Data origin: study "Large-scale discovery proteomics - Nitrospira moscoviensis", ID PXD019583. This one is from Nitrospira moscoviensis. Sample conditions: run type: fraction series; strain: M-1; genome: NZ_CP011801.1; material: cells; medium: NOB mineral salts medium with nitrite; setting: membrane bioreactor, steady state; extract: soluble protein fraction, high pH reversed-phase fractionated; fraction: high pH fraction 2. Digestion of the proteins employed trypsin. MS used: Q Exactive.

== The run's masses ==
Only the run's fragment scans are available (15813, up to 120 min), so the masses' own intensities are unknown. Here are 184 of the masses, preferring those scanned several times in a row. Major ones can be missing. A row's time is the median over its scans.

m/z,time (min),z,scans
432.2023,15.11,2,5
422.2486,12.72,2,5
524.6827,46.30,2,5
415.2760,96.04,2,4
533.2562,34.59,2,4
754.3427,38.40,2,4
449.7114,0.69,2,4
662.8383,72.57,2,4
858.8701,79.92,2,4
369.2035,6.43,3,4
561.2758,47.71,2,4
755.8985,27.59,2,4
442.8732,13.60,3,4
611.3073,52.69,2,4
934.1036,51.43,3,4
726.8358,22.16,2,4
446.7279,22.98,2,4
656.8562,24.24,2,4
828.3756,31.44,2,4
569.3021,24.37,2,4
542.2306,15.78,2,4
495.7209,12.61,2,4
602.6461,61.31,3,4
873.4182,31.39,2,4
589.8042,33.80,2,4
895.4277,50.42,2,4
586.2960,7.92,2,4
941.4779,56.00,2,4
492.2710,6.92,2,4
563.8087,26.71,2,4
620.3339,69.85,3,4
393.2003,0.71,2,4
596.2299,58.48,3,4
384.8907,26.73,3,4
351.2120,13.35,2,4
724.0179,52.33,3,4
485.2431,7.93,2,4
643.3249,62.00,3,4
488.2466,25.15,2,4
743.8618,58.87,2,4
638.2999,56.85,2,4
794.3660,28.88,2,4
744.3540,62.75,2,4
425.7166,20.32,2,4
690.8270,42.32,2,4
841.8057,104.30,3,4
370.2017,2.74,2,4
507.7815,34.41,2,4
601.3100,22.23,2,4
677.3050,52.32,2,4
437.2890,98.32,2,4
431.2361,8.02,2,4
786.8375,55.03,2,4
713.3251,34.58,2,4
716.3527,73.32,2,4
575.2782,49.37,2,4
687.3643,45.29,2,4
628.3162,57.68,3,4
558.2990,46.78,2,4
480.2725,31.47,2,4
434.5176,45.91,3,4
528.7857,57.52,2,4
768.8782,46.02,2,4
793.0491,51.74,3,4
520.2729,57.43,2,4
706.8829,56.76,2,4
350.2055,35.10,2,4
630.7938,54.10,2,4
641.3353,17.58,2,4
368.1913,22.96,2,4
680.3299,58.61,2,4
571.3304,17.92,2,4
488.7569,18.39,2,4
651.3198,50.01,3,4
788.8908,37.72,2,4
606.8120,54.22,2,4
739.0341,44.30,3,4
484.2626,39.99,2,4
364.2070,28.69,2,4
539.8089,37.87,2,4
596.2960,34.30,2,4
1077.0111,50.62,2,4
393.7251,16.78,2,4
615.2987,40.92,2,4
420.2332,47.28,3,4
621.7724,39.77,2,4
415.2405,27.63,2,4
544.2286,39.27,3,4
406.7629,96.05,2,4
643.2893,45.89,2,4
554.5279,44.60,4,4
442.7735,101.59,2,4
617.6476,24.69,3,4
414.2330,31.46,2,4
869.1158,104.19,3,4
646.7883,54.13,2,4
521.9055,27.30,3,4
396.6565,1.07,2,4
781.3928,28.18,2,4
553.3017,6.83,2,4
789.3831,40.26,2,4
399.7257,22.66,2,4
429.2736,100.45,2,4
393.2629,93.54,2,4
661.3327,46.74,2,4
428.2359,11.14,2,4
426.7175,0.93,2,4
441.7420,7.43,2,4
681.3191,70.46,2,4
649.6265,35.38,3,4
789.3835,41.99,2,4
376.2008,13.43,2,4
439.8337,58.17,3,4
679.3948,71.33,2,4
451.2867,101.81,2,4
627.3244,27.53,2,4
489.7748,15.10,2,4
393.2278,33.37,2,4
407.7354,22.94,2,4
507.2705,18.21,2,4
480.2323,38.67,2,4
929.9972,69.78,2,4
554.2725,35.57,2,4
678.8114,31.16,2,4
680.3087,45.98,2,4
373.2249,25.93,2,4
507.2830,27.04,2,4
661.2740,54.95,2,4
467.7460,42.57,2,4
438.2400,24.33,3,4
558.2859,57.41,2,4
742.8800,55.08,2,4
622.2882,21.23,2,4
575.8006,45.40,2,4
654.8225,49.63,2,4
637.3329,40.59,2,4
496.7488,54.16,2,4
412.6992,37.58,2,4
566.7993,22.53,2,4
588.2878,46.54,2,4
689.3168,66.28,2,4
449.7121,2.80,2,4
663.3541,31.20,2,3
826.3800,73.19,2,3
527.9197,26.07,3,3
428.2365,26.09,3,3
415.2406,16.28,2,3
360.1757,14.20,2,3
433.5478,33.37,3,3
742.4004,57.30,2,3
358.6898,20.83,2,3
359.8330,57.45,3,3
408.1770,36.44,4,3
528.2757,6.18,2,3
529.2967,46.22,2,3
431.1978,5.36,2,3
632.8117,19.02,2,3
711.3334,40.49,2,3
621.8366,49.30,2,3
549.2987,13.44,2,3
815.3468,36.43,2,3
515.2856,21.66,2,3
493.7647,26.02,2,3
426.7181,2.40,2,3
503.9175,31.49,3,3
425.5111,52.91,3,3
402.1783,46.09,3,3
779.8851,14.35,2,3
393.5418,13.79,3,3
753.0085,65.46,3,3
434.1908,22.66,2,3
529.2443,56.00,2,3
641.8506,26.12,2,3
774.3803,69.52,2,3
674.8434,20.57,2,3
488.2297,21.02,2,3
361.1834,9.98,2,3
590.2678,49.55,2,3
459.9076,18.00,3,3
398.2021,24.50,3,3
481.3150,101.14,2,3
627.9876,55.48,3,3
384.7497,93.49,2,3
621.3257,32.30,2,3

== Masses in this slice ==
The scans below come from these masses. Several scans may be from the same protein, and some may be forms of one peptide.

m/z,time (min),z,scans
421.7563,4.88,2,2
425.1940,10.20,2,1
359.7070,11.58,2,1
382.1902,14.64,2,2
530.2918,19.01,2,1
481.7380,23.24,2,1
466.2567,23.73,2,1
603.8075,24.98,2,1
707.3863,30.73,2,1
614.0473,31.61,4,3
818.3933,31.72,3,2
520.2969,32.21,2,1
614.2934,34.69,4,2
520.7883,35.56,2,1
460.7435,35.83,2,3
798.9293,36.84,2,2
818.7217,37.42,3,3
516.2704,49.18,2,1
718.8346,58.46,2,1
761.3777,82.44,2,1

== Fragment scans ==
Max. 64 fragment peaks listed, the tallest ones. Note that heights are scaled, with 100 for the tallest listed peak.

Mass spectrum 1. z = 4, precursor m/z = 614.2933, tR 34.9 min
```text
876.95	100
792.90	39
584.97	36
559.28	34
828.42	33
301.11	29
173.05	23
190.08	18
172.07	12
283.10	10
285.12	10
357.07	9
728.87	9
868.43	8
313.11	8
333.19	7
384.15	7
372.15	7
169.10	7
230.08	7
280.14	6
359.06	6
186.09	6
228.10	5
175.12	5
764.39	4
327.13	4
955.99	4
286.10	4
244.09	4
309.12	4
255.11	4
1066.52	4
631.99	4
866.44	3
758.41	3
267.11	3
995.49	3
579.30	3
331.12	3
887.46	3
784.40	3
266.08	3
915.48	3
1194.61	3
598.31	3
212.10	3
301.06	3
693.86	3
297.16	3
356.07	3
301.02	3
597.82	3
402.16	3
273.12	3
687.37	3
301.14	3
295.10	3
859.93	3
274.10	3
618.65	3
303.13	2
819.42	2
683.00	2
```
Proposed peptides:
1. N[+0.9840]GQAGDGTPAGAANRVEEAKPEASR: 95%
Source protein: RND efflux system, membrane fusion protein (NITMOv2_0024, A0A0K2G6A9)
Fragment assignments:
```text
876.95	100 y17++
792.90	39 y15++
584.97	36 y17+++
559.28	34 y5
828.42	33 y16++
301.11	29 b3
173.05	23 b2
190.08	18 none
172.07	12 none
283.10	10 b3-H2O
285.12	10 none
357.07	9 none
728.87	9 y13++
868.43	8 y17-NH3++
313.11	8 none
333.19	7 y3
384.15	7 none
372.15	7 b4
169.10	7 internal PA
230.08	7 internal GDG
280.14	6 y5++
359.06	6 none
186.09	6 internal GQ
228.10	5 none
175.12	5 y1
764.39	4 y14++
327.13	4 none
955.99	4 y19++
286.10	4 none
244.09	4 internal AGD
309.12	4 none
255.11	4 none
1066.52	4 none
631.99	4 none
866.44	3 none
758.41	3 y7
267.11	3 none
995.49	3 none
579.30	3 none
331.12	3 internal GDGT
887.46	3 y8
784.40	3 y15-NH3++
266.08	3 none
915.48	3 none
1194.61	3 none
598.31	3 none
212.10	3 none
301.06	3 none
693.86	3 none
297.16	3 internal PAGA
356.07	3 none
301.02	3 none
597.82	3 none
402.16	3 none
273.12	3 a3
687.37	3 y6
301.14	3 none
295.10	3 none
859.93	3 none
274.10	3 internal DGT
618.65	3 y18+++
303.13	2 none
819.42	2 y16-H2O++
683.00	2 none
```

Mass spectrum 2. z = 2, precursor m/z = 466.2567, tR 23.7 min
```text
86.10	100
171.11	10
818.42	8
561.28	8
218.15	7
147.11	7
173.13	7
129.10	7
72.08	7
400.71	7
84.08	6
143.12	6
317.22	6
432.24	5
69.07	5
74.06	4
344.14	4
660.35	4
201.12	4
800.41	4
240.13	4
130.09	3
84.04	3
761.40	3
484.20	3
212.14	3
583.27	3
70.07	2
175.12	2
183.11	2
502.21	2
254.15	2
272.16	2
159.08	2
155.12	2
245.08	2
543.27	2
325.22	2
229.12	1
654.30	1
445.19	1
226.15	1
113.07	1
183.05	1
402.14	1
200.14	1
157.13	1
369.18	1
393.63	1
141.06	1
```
Proposed peptides:
1. IGTVEDVAK: 99%
Source protein: Putative 3-oxoacyl-(Acyl-carrier-protein) reductase (NITMOv2_4239, A0A0K2GI21)
Fragment assignments:
```text
86.10	100 imm. L/I
171.11	10 b2
818.42	8 y8
561.28	8 y5
218.15	7 y2
147.11	7 y1
173.13	7 none
129.10	7 y1-H2O
72.08	7 imm. V
400.71	7 y8-H2O++
84.08	6 imm. K-NH3
143.12	6 a2
317.22	6 y3
432.24	5 y4
69.07	5 none
74.06	4 imm. T
344.14	4 internal VED
660.35	4 y6
201.12	4 y2-NH3
800.41	4 y8-H2O
240.13	4 none
130.09	3 y1-NH3
84.04	3 imm. E-H2O
761.40	3 y7
484.20	3 none
212.14	3 none
583.27	3 none
70.07	2 none
175.12	2 none
183.11	2 none
502.21	2 none
254.15	2 b3-H2O
272.16	2 b3
159.08	2 internal GT
155.12	2 none
245.08	2 internal ED
543.27	2 y5-H2O
325.22	2 none
229.12	1 internal VE
654.30	1 none
445.19	1 internal TVED
226.15	1 none
113.07	1 none
183.05	1 none
402.14	1 none
200.14	1 y2-H2O
157.13	1 none
369.18	1 none
393.63	1 none
141.06	1 internal GT-H2O
```

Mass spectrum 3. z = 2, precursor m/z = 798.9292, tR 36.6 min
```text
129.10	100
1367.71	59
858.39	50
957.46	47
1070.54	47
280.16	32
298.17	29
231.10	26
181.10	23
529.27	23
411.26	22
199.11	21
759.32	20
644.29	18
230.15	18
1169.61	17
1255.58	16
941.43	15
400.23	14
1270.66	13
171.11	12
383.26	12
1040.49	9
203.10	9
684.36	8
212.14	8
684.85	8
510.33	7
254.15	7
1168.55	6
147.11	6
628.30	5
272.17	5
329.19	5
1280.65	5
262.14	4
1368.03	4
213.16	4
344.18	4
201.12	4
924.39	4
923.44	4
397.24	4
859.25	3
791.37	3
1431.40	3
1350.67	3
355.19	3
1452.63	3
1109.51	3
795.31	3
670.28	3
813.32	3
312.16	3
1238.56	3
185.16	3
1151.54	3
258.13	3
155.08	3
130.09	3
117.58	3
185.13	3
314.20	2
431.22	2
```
Proposed peptides:
1. TKPTVLVVDDEAGPR: 99%
Source protein: Putative Response regulator with HD domain (NITMOv2_1447, A0A0K2GAG8)
Fragment assignments:
```text
129.10	100 none
1367.71	59 y13
858.39	50 y8
957.46	47 y9
1070.54	47 y10
280.16	32 internal PTV-H2O
298.17	29 internal PTV
231.10	26 none
181.10	23 internal PT-H2O
529.27	23 y5
411.26	22 b8-NH3++
199.11	21 internal PT
759.32	20 y7
644.29	18 y6
230.15	18 b2
1169.61	17 y11
1255.58	16 none
941.43	15 none
400.23	14 y4
1270.66	13 y12
171.11	12 internal PT-CO
383.26	12 none
1040.49	9 none
203.10	9 none
684.36	8 y13++
212.14	8 b2-H2O
684.85	8 none
510.33	7 internal PTVLV
254.15	7 none
1168.55	6 none
147.11	6 none
628.30	5 none
272.17	5 y2
329.19	5 y3
1280.65	5 none
262.14	4 none
1368.03	4 none
213.16	4 internal VL
344.18	4 none
201.12	4 internal TV
924.39	4 none
923.44	4 none
397.24	4 none
859.25	3 none
791.37	3 none
1431.40	3 none
1350.67	3 y13-NH3
355.19	3 none
1452.63	3 none
1109.51	3 none
795.31	3 none
670.28	3 none
813.32	3 none
312.16	3 y3-NH3
1238.56	3 none
185.16	3 internal VL-CO
1151.54	3 none
258.13	3 none
155.08	3 internal GP
130.09	3 none
117.58	3 none
185.13	3 none
314.20	2 internal TVL
431.22	2 none
```

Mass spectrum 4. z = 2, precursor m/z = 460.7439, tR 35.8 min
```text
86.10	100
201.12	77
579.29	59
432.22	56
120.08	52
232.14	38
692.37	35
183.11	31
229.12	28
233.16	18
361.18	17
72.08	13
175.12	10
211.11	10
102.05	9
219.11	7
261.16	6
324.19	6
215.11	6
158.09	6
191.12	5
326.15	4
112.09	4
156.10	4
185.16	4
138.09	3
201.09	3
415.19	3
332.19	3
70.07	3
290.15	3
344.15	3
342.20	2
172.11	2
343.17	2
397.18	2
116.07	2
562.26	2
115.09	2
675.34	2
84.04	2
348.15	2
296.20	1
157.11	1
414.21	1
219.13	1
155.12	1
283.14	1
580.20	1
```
Proposed peptides:
1. EVLFAEGR: 99%
Source protein: RND efflux system, membrane fusion protein (NITMOv2_0024, A0A0K2G6A9)
Fragment assignments:
```text
86.10	100 imm. L/I
201.12	77 a2
579.29	59 y5
432.22	56 y4
120.08	52 imm. F
232.14	38 y2
692.37	35 y6
183.11	31 none
229.12	28 b2
233.16	18 internal LF-CO
361.18	17 y3
72.08	13 imm. V
175.12	10 y1
211.11	10 b2-H2O
102.05	9 a1
219.11	7 internal FA
261.16	6 internal LF
324.19	6 b3-H2O
215.11	6 y2-NH3
158.09	6 y1-NH3
191.12	5 internal FA-CO
326.15	4 none
112.09	4 imm. R-NH3
156.10	4 none
185.16	4 none
138.09	3 none
201.09	3 internal AE
415.19	3 y4-NH3
332.19	3 internal LFA
70.07	3 none
290.15	3 y5++
344.15	3 y3-NH3
342.20	2 b3
172.11	2 none
343.17	2 y3-H2O
397.18	2 none
116.07	2 none
562.26	2 y5-NH3
115.09	2 none
675.34	2 y6-NH3
84.04	2 imm. E-H2O
348.15	2 internal FAE
296.20	1 none
157.11	1 y1-H2O
414.21	1 y4-H2O
219.13	1 none
155.12	1 none
283.14	1 none
580.20	1 none
```

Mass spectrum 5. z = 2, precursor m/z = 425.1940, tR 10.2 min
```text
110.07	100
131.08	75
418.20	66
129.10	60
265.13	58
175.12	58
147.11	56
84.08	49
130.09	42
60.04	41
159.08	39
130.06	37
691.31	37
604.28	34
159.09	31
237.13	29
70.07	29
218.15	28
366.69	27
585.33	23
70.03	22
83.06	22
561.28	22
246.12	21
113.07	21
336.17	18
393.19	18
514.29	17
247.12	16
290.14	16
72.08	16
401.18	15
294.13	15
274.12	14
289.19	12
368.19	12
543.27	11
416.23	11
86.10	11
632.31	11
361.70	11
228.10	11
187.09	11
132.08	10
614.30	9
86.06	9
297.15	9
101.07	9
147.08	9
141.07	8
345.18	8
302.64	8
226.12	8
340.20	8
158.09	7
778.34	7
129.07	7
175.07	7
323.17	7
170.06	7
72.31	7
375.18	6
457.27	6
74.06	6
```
Proposed peptides:
1. ASSWQDR: 99%
Source protein: RND efflux system, membrane fusion protein (NITMOv2_0024, A0A0K2G6A9)
Fragment assignments:
```text
110.07	100 none
131.08	75 a2
418.20	66 y3
129.10	60 none
265.13	58 none
175.12	58 y1
147.11	56 none
84.08	49 none
130.09	42 none
60.04	41 imm. S
159.08	39 b2
130.06	37 none
691.31	37 y5
604.28	34 y4
159.09	31 imm. W
237.13	29 none
70.07	29 none
218.15	28 none
366.69	27 none
585.33	23 none
70.03	22 none
83.06	22 none
561.28	22 none
246.12	21 none
113.07	21 none
336.17	18 none
393.19	18 none
514.29	17 none
247.12	16 none
290.14	16 y2
72.08	16 none
401.18	15 y3-NH3
294.13	15 y4-NH3++
274.12	14 none
289.19	12 none
368.19	12 none
543.27	11 none
416.23	11 none
86.10	11 none
632.31	11 none
361.70	11 none
228.10	11 b3-H2O
187.09	11 none
132.08	10 none
614.30	9 none
86.06	9 none
297.15	9 none
101.07	9 imm. Q
147.08	9 none
141.07	8 b2-H2O
345.18	8 none
302.64	8 y4++
226.12	8 none
340.20	8 none
158.09	7 y1-NH3
778.34	7 y6
129.07	7 none
175.07	7 none
323.17	7 none
170.06	7 none
72.31	7 none
375.18	6 none
457.27	6 none
74.06	6 none
```

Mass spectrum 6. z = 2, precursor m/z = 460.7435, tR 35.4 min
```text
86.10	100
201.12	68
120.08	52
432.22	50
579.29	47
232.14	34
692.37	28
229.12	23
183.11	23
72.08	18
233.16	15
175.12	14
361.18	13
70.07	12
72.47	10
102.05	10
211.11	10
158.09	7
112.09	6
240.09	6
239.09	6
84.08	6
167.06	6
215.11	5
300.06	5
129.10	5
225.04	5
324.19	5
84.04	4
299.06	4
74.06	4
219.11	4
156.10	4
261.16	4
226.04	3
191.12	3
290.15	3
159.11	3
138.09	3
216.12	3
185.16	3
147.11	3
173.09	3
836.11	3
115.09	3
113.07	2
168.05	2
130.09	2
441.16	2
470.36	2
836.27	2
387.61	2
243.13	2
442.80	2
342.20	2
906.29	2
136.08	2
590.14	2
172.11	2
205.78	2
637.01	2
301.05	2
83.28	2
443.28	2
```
Same precursor as scan 4 and at about the same time. Recurring here: that scan's b3, y1, y2, y3, y4, y5, y5++ and y6.
Proposed peptides:
1. EVLFAEGR: 99%
Source protein: RND efflux system, membrane fusion protein (NITMOv2_0024, A0A0K2G6A9)
Fragment assignments:
```text
86.10	100 imm. L/I
201.12	68 a2
120.08	52 imm. F
432.22	50 y4
579.29	47 y5
232.14	34 y2
692.37	28 y6
229.12	23 b2
183.11	23 none
72.08	18 imm. V
233.16	15 internal LF-CO
175.12	14 y1
361.18	13 y3
70.07	12 none
72.47	10 none
102.05	10 a1
211.11	10 b2-H2O
158.09	7 y1-NH3
112.09	6 imm. R-NH3
240.09	6 none
239.09	6 none
84.08	6 none
167.06	6 none
215.11	5 y2-NH3
300.06	5 none
129.10	5 none
225.04	5 none
324.19	5 b3-H2O
84.04	4 imm. E-H2O
299.06	4 none
74.06	4 none
219.11	4 internal FA
156.10	4 none
261.16	4 internal LF
226.04	3 none
191.12	3 internal FA-CO
290.15	3 y5++
159.11	3 none
138.09	3 none
216.12	3 none
185.16	3 none
147.11	3 none
173.09	3 none
836.11	3 none
115.09	3 none
113.07	2 none
168.05	2 none
130.09	2 none
441.16	2 none
470.36	2 none
836.27	2 none
387.61	2 none
243.13	2 none
442.80	2 none
342.20	2 b3
906.29	2 none
136.08	2 none
590.14	2 none
172.11	2 none
205.78	2 none
637.01	2 none
301.05	2 none
83.28	2 none
443.28	2 none
```

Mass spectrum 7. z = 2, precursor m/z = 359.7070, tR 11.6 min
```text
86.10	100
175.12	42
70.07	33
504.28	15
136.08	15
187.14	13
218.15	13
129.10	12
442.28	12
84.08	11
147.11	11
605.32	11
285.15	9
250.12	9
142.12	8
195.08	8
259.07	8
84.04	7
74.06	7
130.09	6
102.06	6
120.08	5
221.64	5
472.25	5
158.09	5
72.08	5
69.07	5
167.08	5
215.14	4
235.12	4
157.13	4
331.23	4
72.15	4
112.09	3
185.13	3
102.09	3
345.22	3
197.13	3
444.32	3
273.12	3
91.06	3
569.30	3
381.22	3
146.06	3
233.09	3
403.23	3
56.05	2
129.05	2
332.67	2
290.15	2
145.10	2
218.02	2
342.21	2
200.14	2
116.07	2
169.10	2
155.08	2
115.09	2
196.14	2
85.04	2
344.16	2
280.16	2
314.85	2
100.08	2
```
Proposed peptides: no reliable match

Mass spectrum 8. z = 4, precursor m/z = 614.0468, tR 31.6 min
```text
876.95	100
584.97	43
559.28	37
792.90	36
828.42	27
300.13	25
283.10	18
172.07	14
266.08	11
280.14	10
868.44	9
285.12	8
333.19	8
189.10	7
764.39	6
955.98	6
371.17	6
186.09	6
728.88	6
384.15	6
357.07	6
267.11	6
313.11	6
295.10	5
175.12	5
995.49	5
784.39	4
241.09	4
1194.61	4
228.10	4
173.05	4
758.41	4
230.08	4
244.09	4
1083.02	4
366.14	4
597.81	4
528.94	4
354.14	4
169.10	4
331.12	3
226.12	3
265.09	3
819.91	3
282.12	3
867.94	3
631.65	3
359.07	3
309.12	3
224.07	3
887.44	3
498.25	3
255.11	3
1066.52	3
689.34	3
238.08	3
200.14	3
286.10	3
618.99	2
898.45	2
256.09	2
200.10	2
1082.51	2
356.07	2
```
Relative to scan 1, this peptide measures about 0.99 Da lighter. The peaks in common include scan 1's y7, y13++, y14++, y15++, y16++, y17++, y17+++ and y19++. Shifted by that mass: that scan's b2 to 172.07, b3 to 300.13, b4 to 371.17.
Proposed peptides:
1. NGQAGDGTPAGAANRVEEAKPEASR: 99%
Source protein: RND efflux system, membrane fusion protein (NITMOv2_0024, A0A0K2G6A9)
Fragment assignments:
```text
876.95	100 y17++
584.97	43 y17+++
559.28	37 y5
792.90	36 y15++
828.42	27 y16++
300.13	25 b3
283.10	18 b3-NH3
172.07	14 b2
266.08	11 none
280.14	10 y5++
868.44	9 y17-NH3++
285.12	8 none
333.19	8 y3
189.10	7 none
764.39	6 y14++
955.98	6 y19++
371.17	6 b4
186.09	6 internal GQ
728.88	6 y13++
384.15	6 none
357.07	6 none
267.11	6 none
313.11	6 none
295.10	5 none
175.12	5 y1
995.49	5 none
784.39	4 y15-NH3++
241.09	4 none
1194.61	4 none
228.10	4 none
173.05	4 internal GD
758.41	4 y7
230.08	4 internal GDG
244.09	4 internal AGD
1083.02	4 none
366.14	4 none
597.81	4 none
528.94	4 y15+++
354.14	4 b4-NH3
169.10	4 internal PA
331.12	3 internal GDGT
226.12	3 internal PAG
265.09	3 none
819.91	3 y16-NH3++
282.12	3 b3-H2O
867.94	3 y17-H2O++
631.65	3 none
359.07	3 none
309.12	3 none
224.07	3 none
887.44	3 none
498.25	3 none
255.11	3 none
1066.52	3 none
689.34	3 none
238.08	3 none
200.14	3 internal AK
286.10	3 none
618.99	2 none
898.45	2 none
256.09	2 none
200.10	2 internal QA
1082.51	2 none
356.07	2 none
```

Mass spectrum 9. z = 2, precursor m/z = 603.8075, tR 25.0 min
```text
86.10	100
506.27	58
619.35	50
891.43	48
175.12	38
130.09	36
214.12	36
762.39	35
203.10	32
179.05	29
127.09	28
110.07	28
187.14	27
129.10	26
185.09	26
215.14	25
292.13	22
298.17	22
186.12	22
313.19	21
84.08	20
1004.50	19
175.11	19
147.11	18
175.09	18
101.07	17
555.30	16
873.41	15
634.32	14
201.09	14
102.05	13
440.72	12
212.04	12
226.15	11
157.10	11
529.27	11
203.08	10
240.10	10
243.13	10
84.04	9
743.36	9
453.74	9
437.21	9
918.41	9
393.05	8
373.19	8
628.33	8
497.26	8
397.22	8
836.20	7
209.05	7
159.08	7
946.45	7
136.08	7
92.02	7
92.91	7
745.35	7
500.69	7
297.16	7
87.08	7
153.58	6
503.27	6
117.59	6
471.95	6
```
Proposed peptides:
1. TTIEQQPAYR: 99%
Source protein: Putative Soluble lytic murein transglycosylase (NITMOv2_4174, A0A0K2GI71)
Fragment assignments:
```text
86.10	100 imm. L/I
506.27	58 y4
619.35	50 none
891.43	48 y7
175.12	38 y1
130.09	36 none
214.12	36 none
762.39	35 y6
203.10	32 b2
179.05	29 none
127.09	28 none
110.07	28 none
187.14	27 none
129.10	26 none
185.09	26 b2-H2O
215.14	25 none
292.13	22 none
298.17	22 b3-H2O
186.12	22 none
313.19	21 none
84.08	20 none
1004.50	19 none
175.11	19 a2
147.11	18 none
175.09	18 none
101.07	17 imm. Q
555.30	16 none
873.41	15 y7-H2O
634.32	14 y5
201.09	14 none
102.05	13 imm. E
440.72	12 none
212.04	12 none
226.15	11 none
157.10	11 none
529.27	11 none
203.08	10 none
240.10	10 none
243.13	10 none
84.04	9 imm. E-H2O
743.36	9 none
453.74	9 none
437.21	9 y7-H2O++
918.41	9 none
393.05	8 none
373.19	8 none
628.33	8 none
497.26	8 none
397.22	8 none
836.20	7 none
209.05	7 none
159.08	7 none
946.45	7 none
136.08	7 imm. Y
92.02	7 none
92.91	7 none
745.35	7 y6-NH3
500.69	7 none
297.16	7 internal QPA
87.08	7 none
153.58	6 none
503.27	6 none
117.59	6 none
471.95	6 none
```

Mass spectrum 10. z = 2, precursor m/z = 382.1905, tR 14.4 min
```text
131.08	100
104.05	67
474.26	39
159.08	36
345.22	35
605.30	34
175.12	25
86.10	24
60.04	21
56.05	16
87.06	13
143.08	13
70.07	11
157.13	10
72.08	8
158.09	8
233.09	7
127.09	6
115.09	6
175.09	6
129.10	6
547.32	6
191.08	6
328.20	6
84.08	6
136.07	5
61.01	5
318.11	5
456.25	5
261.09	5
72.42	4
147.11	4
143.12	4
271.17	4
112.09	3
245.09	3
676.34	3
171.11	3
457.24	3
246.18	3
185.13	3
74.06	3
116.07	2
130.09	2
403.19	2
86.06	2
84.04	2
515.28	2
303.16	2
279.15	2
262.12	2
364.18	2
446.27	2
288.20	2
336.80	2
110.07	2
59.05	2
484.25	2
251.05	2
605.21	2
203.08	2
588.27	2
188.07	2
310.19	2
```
Proposed peptides:
1. SAMEGIR: 99%
Source protein: Putative Response regulator with HD domain (NITMOv2_1447, A0A0K2GAG8)
Fragment assignments:
```text
131.08	100 a2
104.05	67 imm. M
474.26	39 y4
159.08	36 b2
345.22	35 y3
605.30	34 y5
175.12	25 y1
86.10	24 imm. L/I
60.04	21 a1
56.05	16 none
87.06	13 none
143.08	13 none
70.07	11 none
157.13	10 none
72.08	8 none
158.09	8 y1-NH3
233.09	7 internal ME-CO
127.09	6 none
115.09	6 none
175.09	6 internal AM-CO
129.10	6 none
547.32	6 none
191.08	6 none
328.20	6 y3-NH3
84.08	6 none
136.07	5 none
61.01	5 none
318.11	5 internal MEG
456.25	5 y4-H2O
261.09	5 internal ME
72.42	4 none
147.11	4 none
143.12	4 internal GI-CO
271.17	4 y2-NH3
112.09	3 imm. R-NH3
245.09	3 none
676.34	3 y6
171.11	3 internal GI
457.24	3 none
246.18	3 none
185.13	3 none
74.06	3 none
116.07	2 none
130.09	2 none
403.19	2 none
86.06	2 none
84.04	2 imm. E-H2O
515.28	2 none
303.16	2 y5++
279.15	2 none
262.12	2 a3
364.18	2 none
446.27	2 none
288.20	2 y2
336.80	2 none
110.07	2 none
59.05	2 none
484.25	2 none
251.05	2 none
605.21	2 none
203.08	2 internal AM
588.27	2 y5-NH3
188.07	2 none
310.19	2 none
```

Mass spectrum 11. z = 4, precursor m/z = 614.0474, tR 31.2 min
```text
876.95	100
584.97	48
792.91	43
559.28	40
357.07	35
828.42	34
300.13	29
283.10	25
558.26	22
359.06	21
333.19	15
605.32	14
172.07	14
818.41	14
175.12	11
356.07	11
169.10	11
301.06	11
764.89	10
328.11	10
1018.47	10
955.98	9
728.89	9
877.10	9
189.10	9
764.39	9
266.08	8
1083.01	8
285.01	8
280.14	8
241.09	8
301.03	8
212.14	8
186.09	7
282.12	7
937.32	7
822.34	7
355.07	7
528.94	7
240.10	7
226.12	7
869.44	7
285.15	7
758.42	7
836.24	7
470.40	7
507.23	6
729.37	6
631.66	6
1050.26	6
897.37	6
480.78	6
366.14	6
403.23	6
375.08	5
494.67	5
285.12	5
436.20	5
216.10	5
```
The same precursor as scan 8 and at about the same time. Shared peaks include that scan's y7, y14++, y15++, y15+++, y16++, y17++, y17+++ and y19++.
Proposed peptides:
1. NGQAGDGTPAGAANRVEEAKPEASR: 99%
Source protein: RND efflux system, membrane fusion protein (NITMOv2_0024, A0A0K2G6A9)
Fragment assignments:
```text
876.95	100 y17++
584.97	48 y17+++
792.91	43 y15++
559.28	40 y5
357.07	35 none
828.42	34 y16++
300.13	29 b3
283.10	25 b3-NH3
558.26	22 none
359.06	21 none
333.19	15 y3
605.32	14 none
172.07	14 b2
818.41	14 none
175.12	11 y1
356.07	11 none
169.10	11 internal PA
301.06	11 none
764.89	10 y14++ isotope
328.11	10 none
1018.47	10 none
955.98	9 y19++
728.89	9 none
877.10	9 none
189.10	9 none
764.39	9 y14++
266.08	8 none
1083.01	8 none
285.01	8 none
280.14	8 y5++
241.09	8 none
301.03	8 none
212.14	8 none
186.09	7 internal GQ
282.12	7 b3-H2O
937.32	7 none
822.34	7 none
355.07	7 none
528.94	7 y15+++
240.10	7 none
226.12	7 internal PAG
869.44	7 y8-H2O
285.15	7 none
758.42	7 y7
836.24	7 none
470.40	7 none
507.23	6 none
729.37	6 none
631.66	6 none
1050.26	6 none
897.37	6 none
480.78	6 none
366.14	6 none
403.23	6 none
375.08	5 none
494.67	5 none
285.12	5 none
436.20	5 none
216.10	5 none
```

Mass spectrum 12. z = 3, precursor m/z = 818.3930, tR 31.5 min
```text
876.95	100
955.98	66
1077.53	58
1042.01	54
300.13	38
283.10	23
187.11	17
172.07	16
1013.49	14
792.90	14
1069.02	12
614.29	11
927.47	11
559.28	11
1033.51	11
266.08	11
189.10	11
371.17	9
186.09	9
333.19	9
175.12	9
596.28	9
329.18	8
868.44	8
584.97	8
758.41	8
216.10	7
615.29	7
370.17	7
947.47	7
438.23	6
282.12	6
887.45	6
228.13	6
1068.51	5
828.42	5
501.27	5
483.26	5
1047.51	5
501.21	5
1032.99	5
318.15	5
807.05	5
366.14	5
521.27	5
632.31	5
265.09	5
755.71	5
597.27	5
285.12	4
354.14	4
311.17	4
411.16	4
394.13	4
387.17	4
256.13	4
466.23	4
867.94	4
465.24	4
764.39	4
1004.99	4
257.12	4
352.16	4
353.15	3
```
The same neutral mass as scan 8, in a different charge state and at about the same time. Recurring here: scan 8's y3, y5, y7, y14++, y15++, y16++, y17++ and y19++.
Proposed peptides:
1. NGQAGDGTPAGAANRVEEAKPEASR: 99%
Source protein: RND efflux system, membrane fusion protein (NITMOv2_0024, A0A0K2G6A9)
Fragment assignments:
```text
876.95	100 y17++
955.98	66 y19++
1077.53	58 y22++
1042.01	54 y21++
300.13	38 b3
283.10	23 b3-NH3
187.11	17 none
172.07	16 b2
1013.49	14 y20++
792.90	14 y15++
1069.02	12 none
614.29	11 none
927.47	11 y18++
559.28	11 y5
1033.51	11 none
266.08	11 none
189.10	11 none
371.17	9 b4
186.09	9 internal GQ
333.19	9 y3
175.12	9 y1
596.28	9 none
329.18	8 internal EAK
868.44	8 y17-NH3++
584.97	8 none
758.41	8 y7
216.10	7 none
615.29	7 none
370.17	7 none
947.47	7 y19-NH3++
438.23	6 none
282.12	6 b3-H2O
887.45	6 y8
228.13	6 none
1068.51	5 none
828.42	5 y16++
501.27	5 none
483.26	5 none
1047.51	5 none
501.21	5 none
1032.99	5 y21-H2O++
318.15	5 none
807.05	5 none
366.14	5 none
521.27	5 none
632.31	5 none
265.09	5 none
755.71	5 none
597.27	5 none
285.12	4 none
354.14	4 b4-NH3
311.17	4 internal EAK-H2O
411.16	4 b5-NH3
394.13	4 none
387.17	4 none
256.13	4 internal GTP
466.23	4 none
867.94	4 y17-H2O++
465.24	4 none
764.39	4 y14++
1004.99	4 none
257.12	4 internal GQA
352.16	4 none
353.15	3 none
```

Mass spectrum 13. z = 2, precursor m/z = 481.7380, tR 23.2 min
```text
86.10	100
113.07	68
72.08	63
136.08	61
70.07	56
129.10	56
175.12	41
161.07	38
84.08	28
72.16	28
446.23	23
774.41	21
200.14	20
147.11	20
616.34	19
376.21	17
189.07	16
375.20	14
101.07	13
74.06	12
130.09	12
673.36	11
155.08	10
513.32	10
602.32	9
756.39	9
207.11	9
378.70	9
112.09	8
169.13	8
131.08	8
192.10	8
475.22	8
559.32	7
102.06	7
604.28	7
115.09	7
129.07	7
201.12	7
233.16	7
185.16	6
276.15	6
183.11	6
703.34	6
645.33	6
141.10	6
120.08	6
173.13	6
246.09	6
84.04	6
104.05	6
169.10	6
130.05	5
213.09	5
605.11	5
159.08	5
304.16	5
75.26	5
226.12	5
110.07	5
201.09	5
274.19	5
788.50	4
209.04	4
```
Proposed peptides:
1. GMGTGLAAER: 99%
Source protein: Arginine biosynthesis bifunctional protein ArgJ (argJ, A0A0K2GBD1)
Fragment assignments:
```text
86.10	100 imm. L/I
113.07	68 none
72.08	63 none
136.08	61 none
70.07	56 none
129.10	56 none
175.12	41 y1
161.07	38 a2
84.08	28 none
72.16	28 none
446.23	23 y4
774.41	21 y8
200.14	20 none
147.11	20 none
616.34	19 y6
376.21	17 none
189.07	16 b2
375.20	14 y3
101.07	13 none
74.06	12 imm. T
130.09	12 none
673.36	11 none
155.08	10 none
513.32	10 none
602.32	9 none
756.39	9 y8-H2O
207.11	9 none
378.70	9 y8-H2O++
112.09	8 imm. R-NH3
169.13	8 none
131.08	8 none
192.10	8 none
475.22	8 none
559.32	7 y5
102.06	7 imm. E
604.28	7 none
115.09	7 none
129.07	7 none
201.12	7 none
233.16	7 none
185.16	6 none
276.15	6 none
183.11	6 none
703.34	6 none
645.33	6 none
141.10	6 none
120.08	6 none
173.13	6 none
246.09	6 b3
84.04	6 imm. E-H2O
104.05	6 imm. M
169.10	6 none
130.05	5 none
213.09	5 none
605.11	5 none
159.08	5 none
304.16	5 y2
75.26	5 none
226.12	5 none
110.07	5 none
201.09	5 none
274.19	5 none
788.50	4 none
209.04	4 none
```

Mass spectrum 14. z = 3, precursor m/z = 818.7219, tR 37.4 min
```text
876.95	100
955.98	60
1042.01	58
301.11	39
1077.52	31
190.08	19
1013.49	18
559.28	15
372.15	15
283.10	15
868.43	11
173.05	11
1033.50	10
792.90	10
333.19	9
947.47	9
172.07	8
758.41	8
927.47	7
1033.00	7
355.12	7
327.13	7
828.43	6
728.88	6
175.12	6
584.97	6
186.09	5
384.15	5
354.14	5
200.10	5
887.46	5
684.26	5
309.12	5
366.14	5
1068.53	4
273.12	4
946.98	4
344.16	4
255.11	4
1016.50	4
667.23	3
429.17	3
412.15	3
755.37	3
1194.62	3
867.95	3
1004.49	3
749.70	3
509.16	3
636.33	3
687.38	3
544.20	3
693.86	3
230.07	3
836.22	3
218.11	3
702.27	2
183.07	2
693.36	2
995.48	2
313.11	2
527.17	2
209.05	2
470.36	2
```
The same neutral mass as scan 1, in a different charge state, but 3 min later. The peaks in common include that scan's y6, y7, y8, y13++, y15++, y16++, y17++ and y19++.
Proposed peptides:
1. N[+0.9840]GQAGDGTPAGAANRVEEAKPEASR: 95%
Source protein: RND efflux system, membrane fusion protein (NITMOv2_0024, A0A0K2G6A9)
Fragment assignments:
```text
876.95	100 y17++
955.98	60 y19++
1042.01	58 y21++
301.11	39 b3
1077.52	31 y22++
190.08	19 none
1013.49	18 y20++
559.28	15 y5
372.15	15 b4
283.10	15 b3-H2O
868.43	11 y17-NH3++
173.05	11 b2
1033.50	10 y21-NH3++
792.90	10 y15++
333.19	9 y3
947.47	9 y19-NH3++
172.07	8 none
758.41	8 y7
927.47	7 y18++
1033.00	7 y21-H2O++
355.12	7 b4-NH3
327.13	7 none
828.43	6 y16++
728.88	6 y13++
175.12	6 y1
584.97	6 none
186.09	5 internal GQ
384.15	5 none
354.14	5 b4-H2O
200.10	5 internal QA
887.46	5 y8
684.26	5 b8-H2O
309.12	5 none
366.14	5 none
1068.53	4 y22-H2O++
273.12	4 a3
946.98	4 y19-H2O++
344.16	4 a4
255.11	4 none
1016.50	4 y9
667.23	3 none
429.17	3 b5
412.15	3 b5-NH3
755.37	3 none
1194.62	3 none
867.95	3 y17-H2O++
1004.49	3 y20-H2O++
749.70	3 none
509.16	3 none
636.33	3 y11++
687.38	3 y6
544.20	3 b6
693.86	3 y12++ isotope
230.07	3 internal GDG
836.22	3 none
218.11	3 none
702.27	2 b8
183.07	2 none
693.36	2 y12++
995.48	2 none
313.11	2 none
527.17	2 b6-NH3
209.05	2 none
470.36	2 none
```

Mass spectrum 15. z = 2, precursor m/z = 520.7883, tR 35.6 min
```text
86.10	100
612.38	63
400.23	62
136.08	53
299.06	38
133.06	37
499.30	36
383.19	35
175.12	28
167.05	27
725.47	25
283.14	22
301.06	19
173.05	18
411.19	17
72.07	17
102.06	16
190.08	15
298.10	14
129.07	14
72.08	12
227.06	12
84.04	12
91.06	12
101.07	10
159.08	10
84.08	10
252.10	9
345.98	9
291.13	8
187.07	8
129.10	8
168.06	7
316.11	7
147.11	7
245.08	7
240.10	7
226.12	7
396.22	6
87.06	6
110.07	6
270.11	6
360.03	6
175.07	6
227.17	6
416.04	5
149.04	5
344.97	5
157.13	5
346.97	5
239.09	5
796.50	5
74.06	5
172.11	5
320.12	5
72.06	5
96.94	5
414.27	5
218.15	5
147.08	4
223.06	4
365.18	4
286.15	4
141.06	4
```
Proposed peptides:
1. EN[+0.9840]AILVPQR: 98%
Source protein: RND efflux system, membrane fusion protein (NITMOv2_0024, A0A0K2G6A9)
Fragment assignments:
```text
86.10	100 imm. L/I
612.38	63 y5
400.23	62 y3
136.08	53 none
299.06	38 none
133.06	37 none
499.30	36 y4
383.19	35 none
175.12	28 y1
167.05	27 none
725.47	25 y6
283.14	22 none
301.06	19 none
173.05	18 none
411.19	17 b4-H2O
72.07	17 none
102.06	16 a1
190.08	15 none
298.10	14 b3-H2O
129.07	14 none
72.08	12 imm. V
227.06	12 b2-H2O
84.04	12 imm. E-H2O
91.06	12 none
101.07	10 imm. Q
159.08	10 internal N[+0.9840]A-CO
84.08	10 none
252.10	9 none
345.98	9 none
291.13	8 none
187.07	8 internal N[+0.9840]A
129.10	8 none
168.06	7 none
316.11	7 b3
147.11	7 none
245.08	7 b2
240.10	7 none
226.12	7 internal PQ
396.22	6 none
87.06	6 none
110.07	6 none
270.11	6 none
360.03	6 none
175.07	6 none
227.17	6 internal IL
416.04	5 none
149.04	5 none
344.97	5 none
157.13	5 none
346.97	5 none
239.09	5 none
796.50	5 y7
74.06	5 none
172.11	5 none
320.12	5 none
72.06	5 none
96.94	5 none
414.27	5 none
218.15	5 none
147.08	4 none
223.06	4 none
365.18	4 none
286.15	4 y2-NH3
141.06	4 none
```

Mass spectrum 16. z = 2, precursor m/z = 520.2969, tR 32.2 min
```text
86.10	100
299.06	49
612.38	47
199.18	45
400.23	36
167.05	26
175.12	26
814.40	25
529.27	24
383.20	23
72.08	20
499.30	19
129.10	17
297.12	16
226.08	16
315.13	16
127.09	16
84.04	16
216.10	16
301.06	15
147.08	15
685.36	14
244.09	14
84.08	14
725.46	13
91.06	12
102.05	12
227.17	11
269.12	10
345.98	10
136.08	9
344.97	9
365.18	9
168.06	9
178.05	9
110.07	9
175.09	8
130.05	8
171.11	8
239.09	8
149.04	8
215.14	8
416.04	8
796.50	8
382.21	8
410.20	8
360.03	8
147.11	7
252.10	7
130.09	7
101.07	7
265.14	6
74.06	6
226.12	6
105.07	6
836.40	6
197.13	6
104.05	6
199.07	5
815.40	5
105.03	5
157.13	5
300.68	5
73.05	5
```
Compared with scan 15, the neutral mass is about 0.98 Da lighter. The peaks in common include scan 15's y1, y3, y4, y5, y6 and y7. Moved by the same mass: that scan's b2 to 244.09, b3 to 315.13.
Proposed peptides:
1. ENAILVPQR: 99%
Source protein: RND efflux system, membrane fusion protein (NITMOv2_0024, A0A0K2G6A9)
Fragment assignments:
```text
86.10	100 imm. L/I
299.06	49 none
612.38	47 y5
199.18	45 internal IL-CO
400.23	36 y3
167.05	26 none
175.12	26 y1
814.40	25 none
529.27	24 none
383.20	23 y3-NH3
72.08	20 imm. V
499.30	19 y4
129.10	17 none
297.12	16 b3-H2O
226.08	16 b2-H2O
315.13	16 b3
127.09	16 none
84.04	16 imm. E-H2O
216.10	16 a2
301.06	15 none
147.08	15 none
685.36	14 none
244.09	14 b2
84.08	14 none
725.46	13 y6
91.06	12 none
102.05	12 a1
227.17	11 internal IL
269.12	10 none
345.98	10 none
136.08	9 none
344.97	9 none
365.18	9 none
168.06	9 none
178.05	9 none
110.07	9 none
175.09	8 none
130.05	8 none
171.11	8 none
239.09	8 none
149.04	8 none
215.14	8 none
416.04	8 none
796.50	8 y7
382.21	8 none
410.20	8 b4-H2O
360.03	8 none
147.11	7 none
252.10	7 none
130.09	7 none
101.07	7 imm. Q
265.14	6 none
74.06	6 none
226.12	6 internal PQ
105.07	6 none
836.40	6 none
197.13	6 internal VP
104.05	6 none
199.07	5 none
815.40	5 none
105.03	5 none
157.13	5 none
300.68	5 none
73.05	5 none
```

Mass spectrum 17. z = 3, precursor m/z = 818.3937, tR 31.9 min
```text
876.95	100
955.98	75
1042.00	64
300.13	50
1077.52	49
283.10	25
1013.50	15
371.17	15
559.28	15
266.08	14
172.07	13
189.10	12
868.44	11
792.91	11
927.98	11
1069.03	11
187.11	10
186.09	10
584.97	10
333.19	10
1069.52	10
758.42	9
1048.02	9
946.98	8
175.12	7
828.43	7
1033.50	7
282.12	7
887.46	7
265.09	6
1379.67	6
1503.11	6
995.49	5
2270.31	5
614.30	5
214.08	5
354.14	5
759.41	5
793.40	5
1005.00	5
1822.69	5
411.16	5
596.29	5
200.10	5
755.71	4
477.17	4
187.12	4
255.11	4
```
Same neutral mass as scan 8, in a different charge state and at about the same time. The peaks in common include that scan's y1, y3, y5, y7, y15++, y16++, y17++ and y19++.
Proposed peptides:
1. NGQAGDGTPAGAANRVEEAKPEASR: 99%
Source protein: RND efflux system, membrane fusion protein (NITMOv2_0024, A0A0K2G6A9)
Fragment assignments:
```text
876.95	100 y17++
955.98	75 y19++
1042.00	64 y21++
300.13	50 b3
1077.52	49 y22++
283.10	25 b3-NH3
1013.50	15 y20++
371.17	15 b4
559.28	15 y5
266.08	14 none
172.07	13 b2
189.10	12 none
868.44	11 y17-NH3++
792.91	11 y15++
927.98	11 none
1069.03	11 none
187.11	10 none
186.09	10 internal GQ
584.97	10 none
333.19	10 y3
1069.52	10 none
758.42	9 y7
1048.02	9 none
946.98	8 y19-H2O++
175.12	7 y1
828.43	7 y16++
1033.50	7 y21-NH3++
282.12	7 b3-H2O
887.46	7 y8
265.09	6 none
1379.67	6 none
1503.11	6 none
995.49	5 none
2270.31	5 none
614.30	5 none
214.08	5 none
354.14	5 b4-NH3
759.41	5 none
793.40	5 none
1005.00	5 y20-NH3++
1822.69	5 none
411.16	5 b5-NH3
596.29	5 none
200.10	5 internal QA
755.71	4 none
477.17	4 none
187.12	4 none
255.11	4 none
```

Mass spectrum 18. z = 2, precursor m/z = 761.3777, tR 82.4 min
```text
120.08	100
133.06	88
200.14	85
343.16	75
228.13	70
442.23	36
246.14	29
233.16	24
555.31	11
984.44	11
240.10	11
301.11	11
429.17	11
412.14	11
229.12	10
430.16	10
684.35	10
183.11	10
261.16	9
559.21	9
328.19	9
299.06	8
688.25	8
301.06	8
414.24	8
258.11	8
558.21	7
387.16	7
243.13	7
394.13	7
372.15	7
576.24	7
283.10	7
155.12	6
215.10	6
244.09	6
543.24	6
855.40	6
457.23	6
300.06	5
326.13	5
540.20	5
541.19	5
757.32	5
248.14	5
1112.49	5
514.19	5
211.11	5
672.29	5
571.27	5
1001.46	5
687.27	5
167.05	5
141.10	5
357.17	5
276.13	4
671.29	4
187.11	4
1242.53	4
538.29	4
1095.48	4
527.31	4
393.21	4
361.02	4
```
Proposed peptides: no reliable match

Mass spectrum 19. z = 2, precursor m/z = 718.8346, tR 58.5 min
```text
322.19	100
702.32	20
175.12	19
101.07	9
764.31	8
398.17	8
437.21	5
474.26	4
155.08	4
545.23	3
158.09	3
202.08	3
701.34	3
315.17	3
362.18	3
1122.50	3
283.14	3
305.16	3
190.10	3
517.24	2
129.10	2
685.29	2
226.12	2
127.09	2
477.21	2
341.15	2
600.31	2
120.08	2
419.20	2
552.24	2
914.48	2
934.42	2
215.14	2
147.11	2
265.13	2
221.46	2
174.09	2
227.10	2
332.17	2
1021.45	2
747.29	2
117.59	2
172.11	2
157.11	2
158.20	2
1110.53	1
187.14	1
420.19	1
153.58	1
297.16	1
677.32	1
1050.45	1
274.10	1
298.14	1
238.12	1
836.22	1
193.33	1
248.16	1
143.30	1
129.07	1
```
Proposed peptides:
1. NSLTSGIPDDDFR: 99%
Source protein: Uncharacterized protein (NITMOv2_0074, A0A0K2G6C3)
Fragment assignments:
```text
322.19	100 y2
702.32	20 none
175.12	19 y1
101.07	9 none
764.31	8 y6
398.17	8 none
437.21	5 y3
474.26	4 none
155.08	4 none
545.23	3 none
158.09	3 y1-NH3
202.08	3 b2
701.34	3 none
315.17	3 b3
362.18	3 none
1122.50	3 y10
283.14	3 none
305.16	3 y2-NH3
190.10	3 none
517.24	2 none
129.10	2 none
685.29	2 none
226.12	2 none
127.09	2 none
477.21	2 none
341.15	2 none
600.31	2 none
120.08	2 imm. F
419.20	2 y3-H2O
552.24	2 y4
914.48	2 none
934.42	2 y8
215.14	2 internal LT
147.11	2 none
265.13	2 none
221.46	2 none
174.09	2 a2
227.10	2 none
332.17	2 none
1021.45	2 y9
747.29	2 y6-NH3
117.59	2 none
172.11	2 none
157.11	2 y1-H2O
158.20	2 none
1110.53	1 none
187.14	1 internal LT-CO
420.19	1 y3-NH3
153.58	1 none
297.16	1 b3-H2O
677.32	1 none
1050.45	1 none
274.10	1 none
298.14	1 b3-NH3
238.12	1 none
836.22	1 none
193.33	1 none
248.16	1 none
143.30	1 none
129.07	1 none
```

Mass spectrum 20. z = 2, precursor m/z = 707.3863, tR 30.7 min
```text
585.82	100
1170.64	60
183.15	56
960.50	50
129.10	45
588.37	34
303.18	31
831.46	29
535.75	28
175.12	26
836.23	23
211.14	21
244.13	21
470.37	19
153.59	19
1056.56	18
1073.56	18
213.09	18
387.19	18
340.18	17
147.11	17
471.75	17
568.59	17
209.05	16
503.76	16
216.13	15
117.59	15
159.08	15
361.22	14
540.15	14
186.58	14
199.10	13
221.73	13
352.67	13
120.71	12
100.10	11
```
Proposed peptides:
1. SGVPIEQDKVSVR: 99%
Source protein: Arginine biosynthesis bifunctional protein ArgJ (argJ, A0A0K2GBD1)
Fragment assignments:
```text
585.82	100 y10++
1170.64	60 y10
183.15	56 internal PI-CO
960.50	50 y8
129.10	45 none
588.37	34 y5
303.18	31 none
831.46	29 y7
535.75	28 none
175.12	26 y1
836.23	23 none
211.14	21 internal PI
244.13	21 b3
470.37	19 none
153.59	19 none
1056.56	18 y9-NH3
1073.56	18 none
213.09	18 none
387.19	18 none
340.18	17 internal PIE
147.11	17 none
471.75	17 y8-H2O++
568.59	17 none
209.05	16 none
503.76	16 none
216.13	15 a3
117.59	15 none
159.08	15 none
361.22	14 y3
540.15	14 none
186.58	14 none
199.10	13 none
221.73	13 none
352.67	13 none
120.71	12 none
100.10	11 none
```

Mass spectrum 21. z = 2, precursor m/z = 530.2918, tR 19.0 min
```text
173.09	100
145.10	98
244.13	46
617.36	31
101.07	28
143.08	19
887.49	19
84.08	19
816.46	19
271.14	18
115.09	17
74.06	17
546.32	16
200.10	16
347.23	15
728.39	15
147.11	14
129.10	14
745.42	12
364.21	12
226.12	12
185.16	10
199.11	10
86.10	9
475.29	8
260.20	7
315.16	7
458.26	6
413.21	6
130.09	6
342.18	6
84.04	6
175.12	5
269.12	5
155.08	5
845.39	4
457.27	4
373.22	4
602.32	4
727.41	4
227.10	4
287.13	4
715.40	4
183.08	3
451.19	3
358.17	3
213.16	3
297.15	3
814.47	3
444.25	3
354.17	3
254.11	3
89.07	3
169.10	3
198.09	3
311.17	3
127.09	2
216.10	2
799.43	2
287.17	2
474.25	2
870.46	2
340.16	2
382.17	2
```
Proposed peptides:
1. TAAAQAAQSLK: 99%
Source protein: Lipoprotein (NITMOv2_3711, A0A0K2GGL1)
Fragment assignments:
```text
173.09	100 b2
145.10	98 a2
244.13	46 b3
617.36	31 y6
101.07	28 imm. Q
143.08	19 internal AA
887.49	19 y9
84.08	19 imm. K-NH3
816.46	19 y8
271.14	18 internal AAQ
115.09	17 internal AA-CO
74.06	17 a1
546.32	16 y5
200.10	16 internal AQ
347.23	15 y3
728.39	15 y7-NH3
147.11	14 y1
129.10	14 y1-H2O
745.42	12 y7
364.21	12 y7-H2O++
226.12	12 b3-H2O
185.16	10 none
199.11	10 none
86.10	9 imm. L/I
475.29	8 y4
260.20	7 y2
315.16	7 b4
458.26	6 y4-NH3
413.21	6 none
130.09	6 y1-NH3
342.18	6 internal AAAQ
84.04	6 imm. Q-NH3
175.12	5 none
269.12	5 internal AQS-H2O
155.08	5 b2-H2O
845.39	4 none
457.27	4 y4-H2O
373.22	4 y7++
602.32	4 none
727.41	4 y7-H2O
227.10	4 none
287.13	4 internal AQS
715.40	4 none
183.08	3 none
451.19	3 none
358.17	3 internal AAQS
213.16	3 none
297.15	3 b4-H2O
814.47	3 none
444.25	3 y9++
354.17	3 none
254.11	3 none
89.07	3 none
169.10	3 none
198.09	3 internal QS-H2O
311.17	3 none
127.09	2 none
216.10	2 internal QS
799.43	2 y8-NH3
287.17	2 a4
474.25	2 none
870.46	2 y9-NH3
340.16	2 none
382.17	2 none
```

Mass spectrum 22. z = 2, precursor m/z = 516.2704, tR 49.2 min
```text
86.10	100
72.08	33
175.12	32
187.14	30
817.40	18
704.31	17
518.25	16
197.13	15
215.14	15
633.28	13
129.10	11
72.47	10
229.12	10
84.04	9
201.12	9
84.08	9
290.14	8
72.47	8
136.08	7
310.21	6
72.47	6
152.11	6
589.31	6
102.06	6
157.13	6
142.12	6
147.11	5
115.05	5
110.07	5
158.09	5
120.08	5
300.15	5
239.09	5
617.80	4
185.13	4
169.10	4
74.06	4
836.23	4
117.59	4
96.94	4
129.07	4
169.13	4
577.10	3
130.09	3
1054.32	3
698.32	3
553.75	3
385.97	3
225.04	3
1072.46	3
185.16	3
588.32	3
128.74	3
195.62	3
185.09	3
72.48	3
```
Proposed peptides:
1. LTLADVEDR: 99%
Source protein: Putative 4'-phosphopantetheinyl transferase HetI (NITMOv2_2460, A0A0K2GD50)
Fragment assignments:
```text
86.10	100 imm. L/I
72.08	33 imm. V
175.12	32 y1
187.14	30 a2
817.40	18 y7
704.31	17 y6
518.25	16 y4
197.13	15 b2-H2O
215.14	15 b2
633.28	13 y5
129.10	11 none
72.47	10 none
229.12	10 internal VE
84.04	9 imm. E-H2O
201.12	9 internal VE-CO
84.08	9 none
290.14	8 y2
72.47	8 none
136.08	7 none
310.21	6 b3-H2O
72.47	6 none
152.11	6 none
589.31	6 none
102.06	6 imm. E
157.13	6 internal LA-CO
142.12	6 none
147.11	5 none
115.05	5 none
110.07	5 none
158.09	5 y1-NH3
120.08	5 none
300.15	5 internal LAD
239.09	5 none
617.80	4 none
185.13	4 internal LA
169.10	4 none
74.06	4 imm. T
836.23	4 none
117.59	4 none
96.94	4 none
129.07	4 none
169.13	4 none
577.10	3 none
130.09	3 none
1054.32	3 none
698.32	3 none
553.75	3 none
385.97	3 none
225.04	3 none
1072.46	3 none
185.16	3 none
588.32	3 none
128.74	3 none
195.62	3 none
185.09	3 none
72.48	3 none
```

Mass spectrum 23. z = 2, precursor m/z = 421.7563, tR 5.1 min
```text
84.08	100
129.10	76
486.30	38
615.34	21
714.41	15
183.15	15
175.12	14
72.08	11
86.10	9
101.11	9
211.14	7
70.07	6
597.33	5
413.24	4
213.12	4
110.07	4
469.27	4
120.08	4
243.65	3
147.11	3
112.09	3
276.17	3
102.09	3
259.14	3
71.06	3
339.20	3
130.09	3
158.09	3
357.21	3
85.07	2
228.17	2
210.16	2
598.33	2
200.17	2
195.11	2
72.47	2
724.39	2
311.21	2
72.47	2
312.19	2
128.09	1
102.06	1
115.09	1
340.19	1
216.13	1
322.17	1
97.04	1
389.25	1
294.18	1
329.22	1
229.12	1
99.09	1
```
Proposed peptides:
1. KVEPLTR: 99%
Source protein: Adenosine 5'-phosphosulfate reductase (cysH, A0A0K2G739)
Fragment assignments:
```text
84.08	100 imm. K-NH3
129.10	76 none
486.30	38 y4
615.34	21 y5
714.41	15 y6
183.15	15 none
175.12	14 y1
72.08	11 imm. V
86.10	9 imm. L/I
101.11	9 a1
211.14	7 b2-NH3
70.07	6 imm. P
597.33	5 y5-H2O
413.24	4 prec-NH3++
213.12	4 none
110.07	4 none
469.27	4 y4-NH3
120.08	4 none
243.65	3 y4++
147.11	3 none
112.09	3 imm. R-NH3
276.17	3 y2
102.09	3 none
259.14	3 y2-NH3
71.06	3 none
339.20	3 b3-H2O
130.09	3 none
158.09	3 y1-NH3
357.21	3 b3
85.07	2 none
228.17	2 b2
210.16	2 b2-H2O
598.33	2 none
200.17	2 a2
195.11	2 none
72.47	2 none
724.39	2 none
311.21	2 none
72.47	2 none
312.19	2 internal PLT
128.09	1 none
102.06	1 imm. E
115.09	1 none
340.19	1 b3-NH3
216.13	1 none
322.17	1 none
97.04	1 none
389.25	1 y3
294.18	1 internal PLT-H2O
329.22	1 a3
229.12	1 internal VE
99.09	1 none
```

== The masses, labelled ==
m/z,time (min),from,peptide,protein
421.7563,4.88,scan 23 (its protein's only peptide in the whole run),KVEPLTR,cysH (rests on one peptide)
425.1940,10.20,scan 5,ASSWQDR,"RND efflux system, membrane fusion protein (A0A0K2G6A9)"
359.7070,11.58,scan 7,unlabelled,-
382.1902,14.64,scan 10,SAMEGIR,Putative Response regulator with HD domain (A0A0K2GAG8)
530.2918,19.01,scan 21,TAAAQAAQSLK,Lipoprotein (A0A0K2GGL1)
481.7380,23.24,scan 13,GMGTGLAAER,argJ
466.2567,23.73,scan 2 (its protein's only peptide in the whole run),IGTVEDVAK,Putative 3-oxoacyl-(Acyl-carrier-protein) reductase (A0A0K2GI21) (rests on one peptide)
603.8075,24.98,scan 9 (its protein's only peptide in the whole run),TTIEQQPAYR,Putative Soluble lytic murein transglycosylase (A0A0K2GI71) (rests on one peptide)
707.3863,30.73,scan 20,SGVPIEQDKVSVR,argJ
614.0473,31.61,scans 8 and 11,NGQAGDGTPAGAANRVEEAKPEASR,"RND efflux system, membrane fusion protein (A0A0K2G6A9)"
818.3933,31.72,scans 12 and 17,NGQAGDGTPAGAANRVEEAKPEASR,"RND efflux system, membrane fusion protein (A0A0K2G6A9)"
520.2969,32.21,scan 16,ENAILVPQR,"RND efflux system, membrane fusion protein (A0A0K2G6A9)"
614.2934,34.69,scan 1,N[+0.9840]GQAGDGTPAGAANRVEEAKPEASR,"RND efflux system, membrane fusion protein (A0A0K2G6A9)"
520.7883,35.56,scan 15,EN[+0.9840]AILVPQR,"RND efflux system, membrane fusion protein (A0A0K2G6A9)"
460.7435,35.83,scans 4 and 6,EVLFAEGR,"RND efflux system, membrane fusion protein (A0A0K2G6A9)"
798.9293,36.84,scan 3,TKPTVLVVDDEAGPR,Putative Response regulator with HD domain (A0A0K2GAG8)
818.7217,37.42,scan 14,N[+0.9840]GQAGDGTPAGAANRVEEAKPEASR,"RND efflux system, membrane fusion protein (A0A0K2G6A9)"
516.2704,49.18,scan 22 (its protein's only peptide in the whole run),LTLADVEDR,Putative 4'-phosphopantetheinyl transferase HetI (A0A0K2GD50) (rests on one peptide)
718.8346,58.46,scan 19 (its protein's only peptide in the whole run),NSLTSGIPDDDFR,Uncharacterized protein (A0A0K2G6C3) (rests on one peptide)
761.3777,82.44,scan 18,unlabelled,-

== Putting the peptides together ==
- Scans 1, 4, 5, 6, 8, 11, 12, 14, 15, 16 and 17: 4 peptides of RND efflux system, membrane fusion protein (NITMOv2_0024, A0A0K2G6A9). These scans cover residues 83-90, 308-316, 343-349 and 388-412 of its 415 residues.
- Scans 3 and 10: 2 peptides of Putative Response regulator with HD domain (NITMOv2_1447, A0A0K2GAG8). These scans cover residues 9-23 and 95-101 of its 380 residues.
- Scans 13 and 20: 2 peptides of Arginine biosynthesis bifunctional protein ArgJ (argJ, A0A0K2GBD1). These scans cover residues 326-338 and 348-357 of its 401 residues.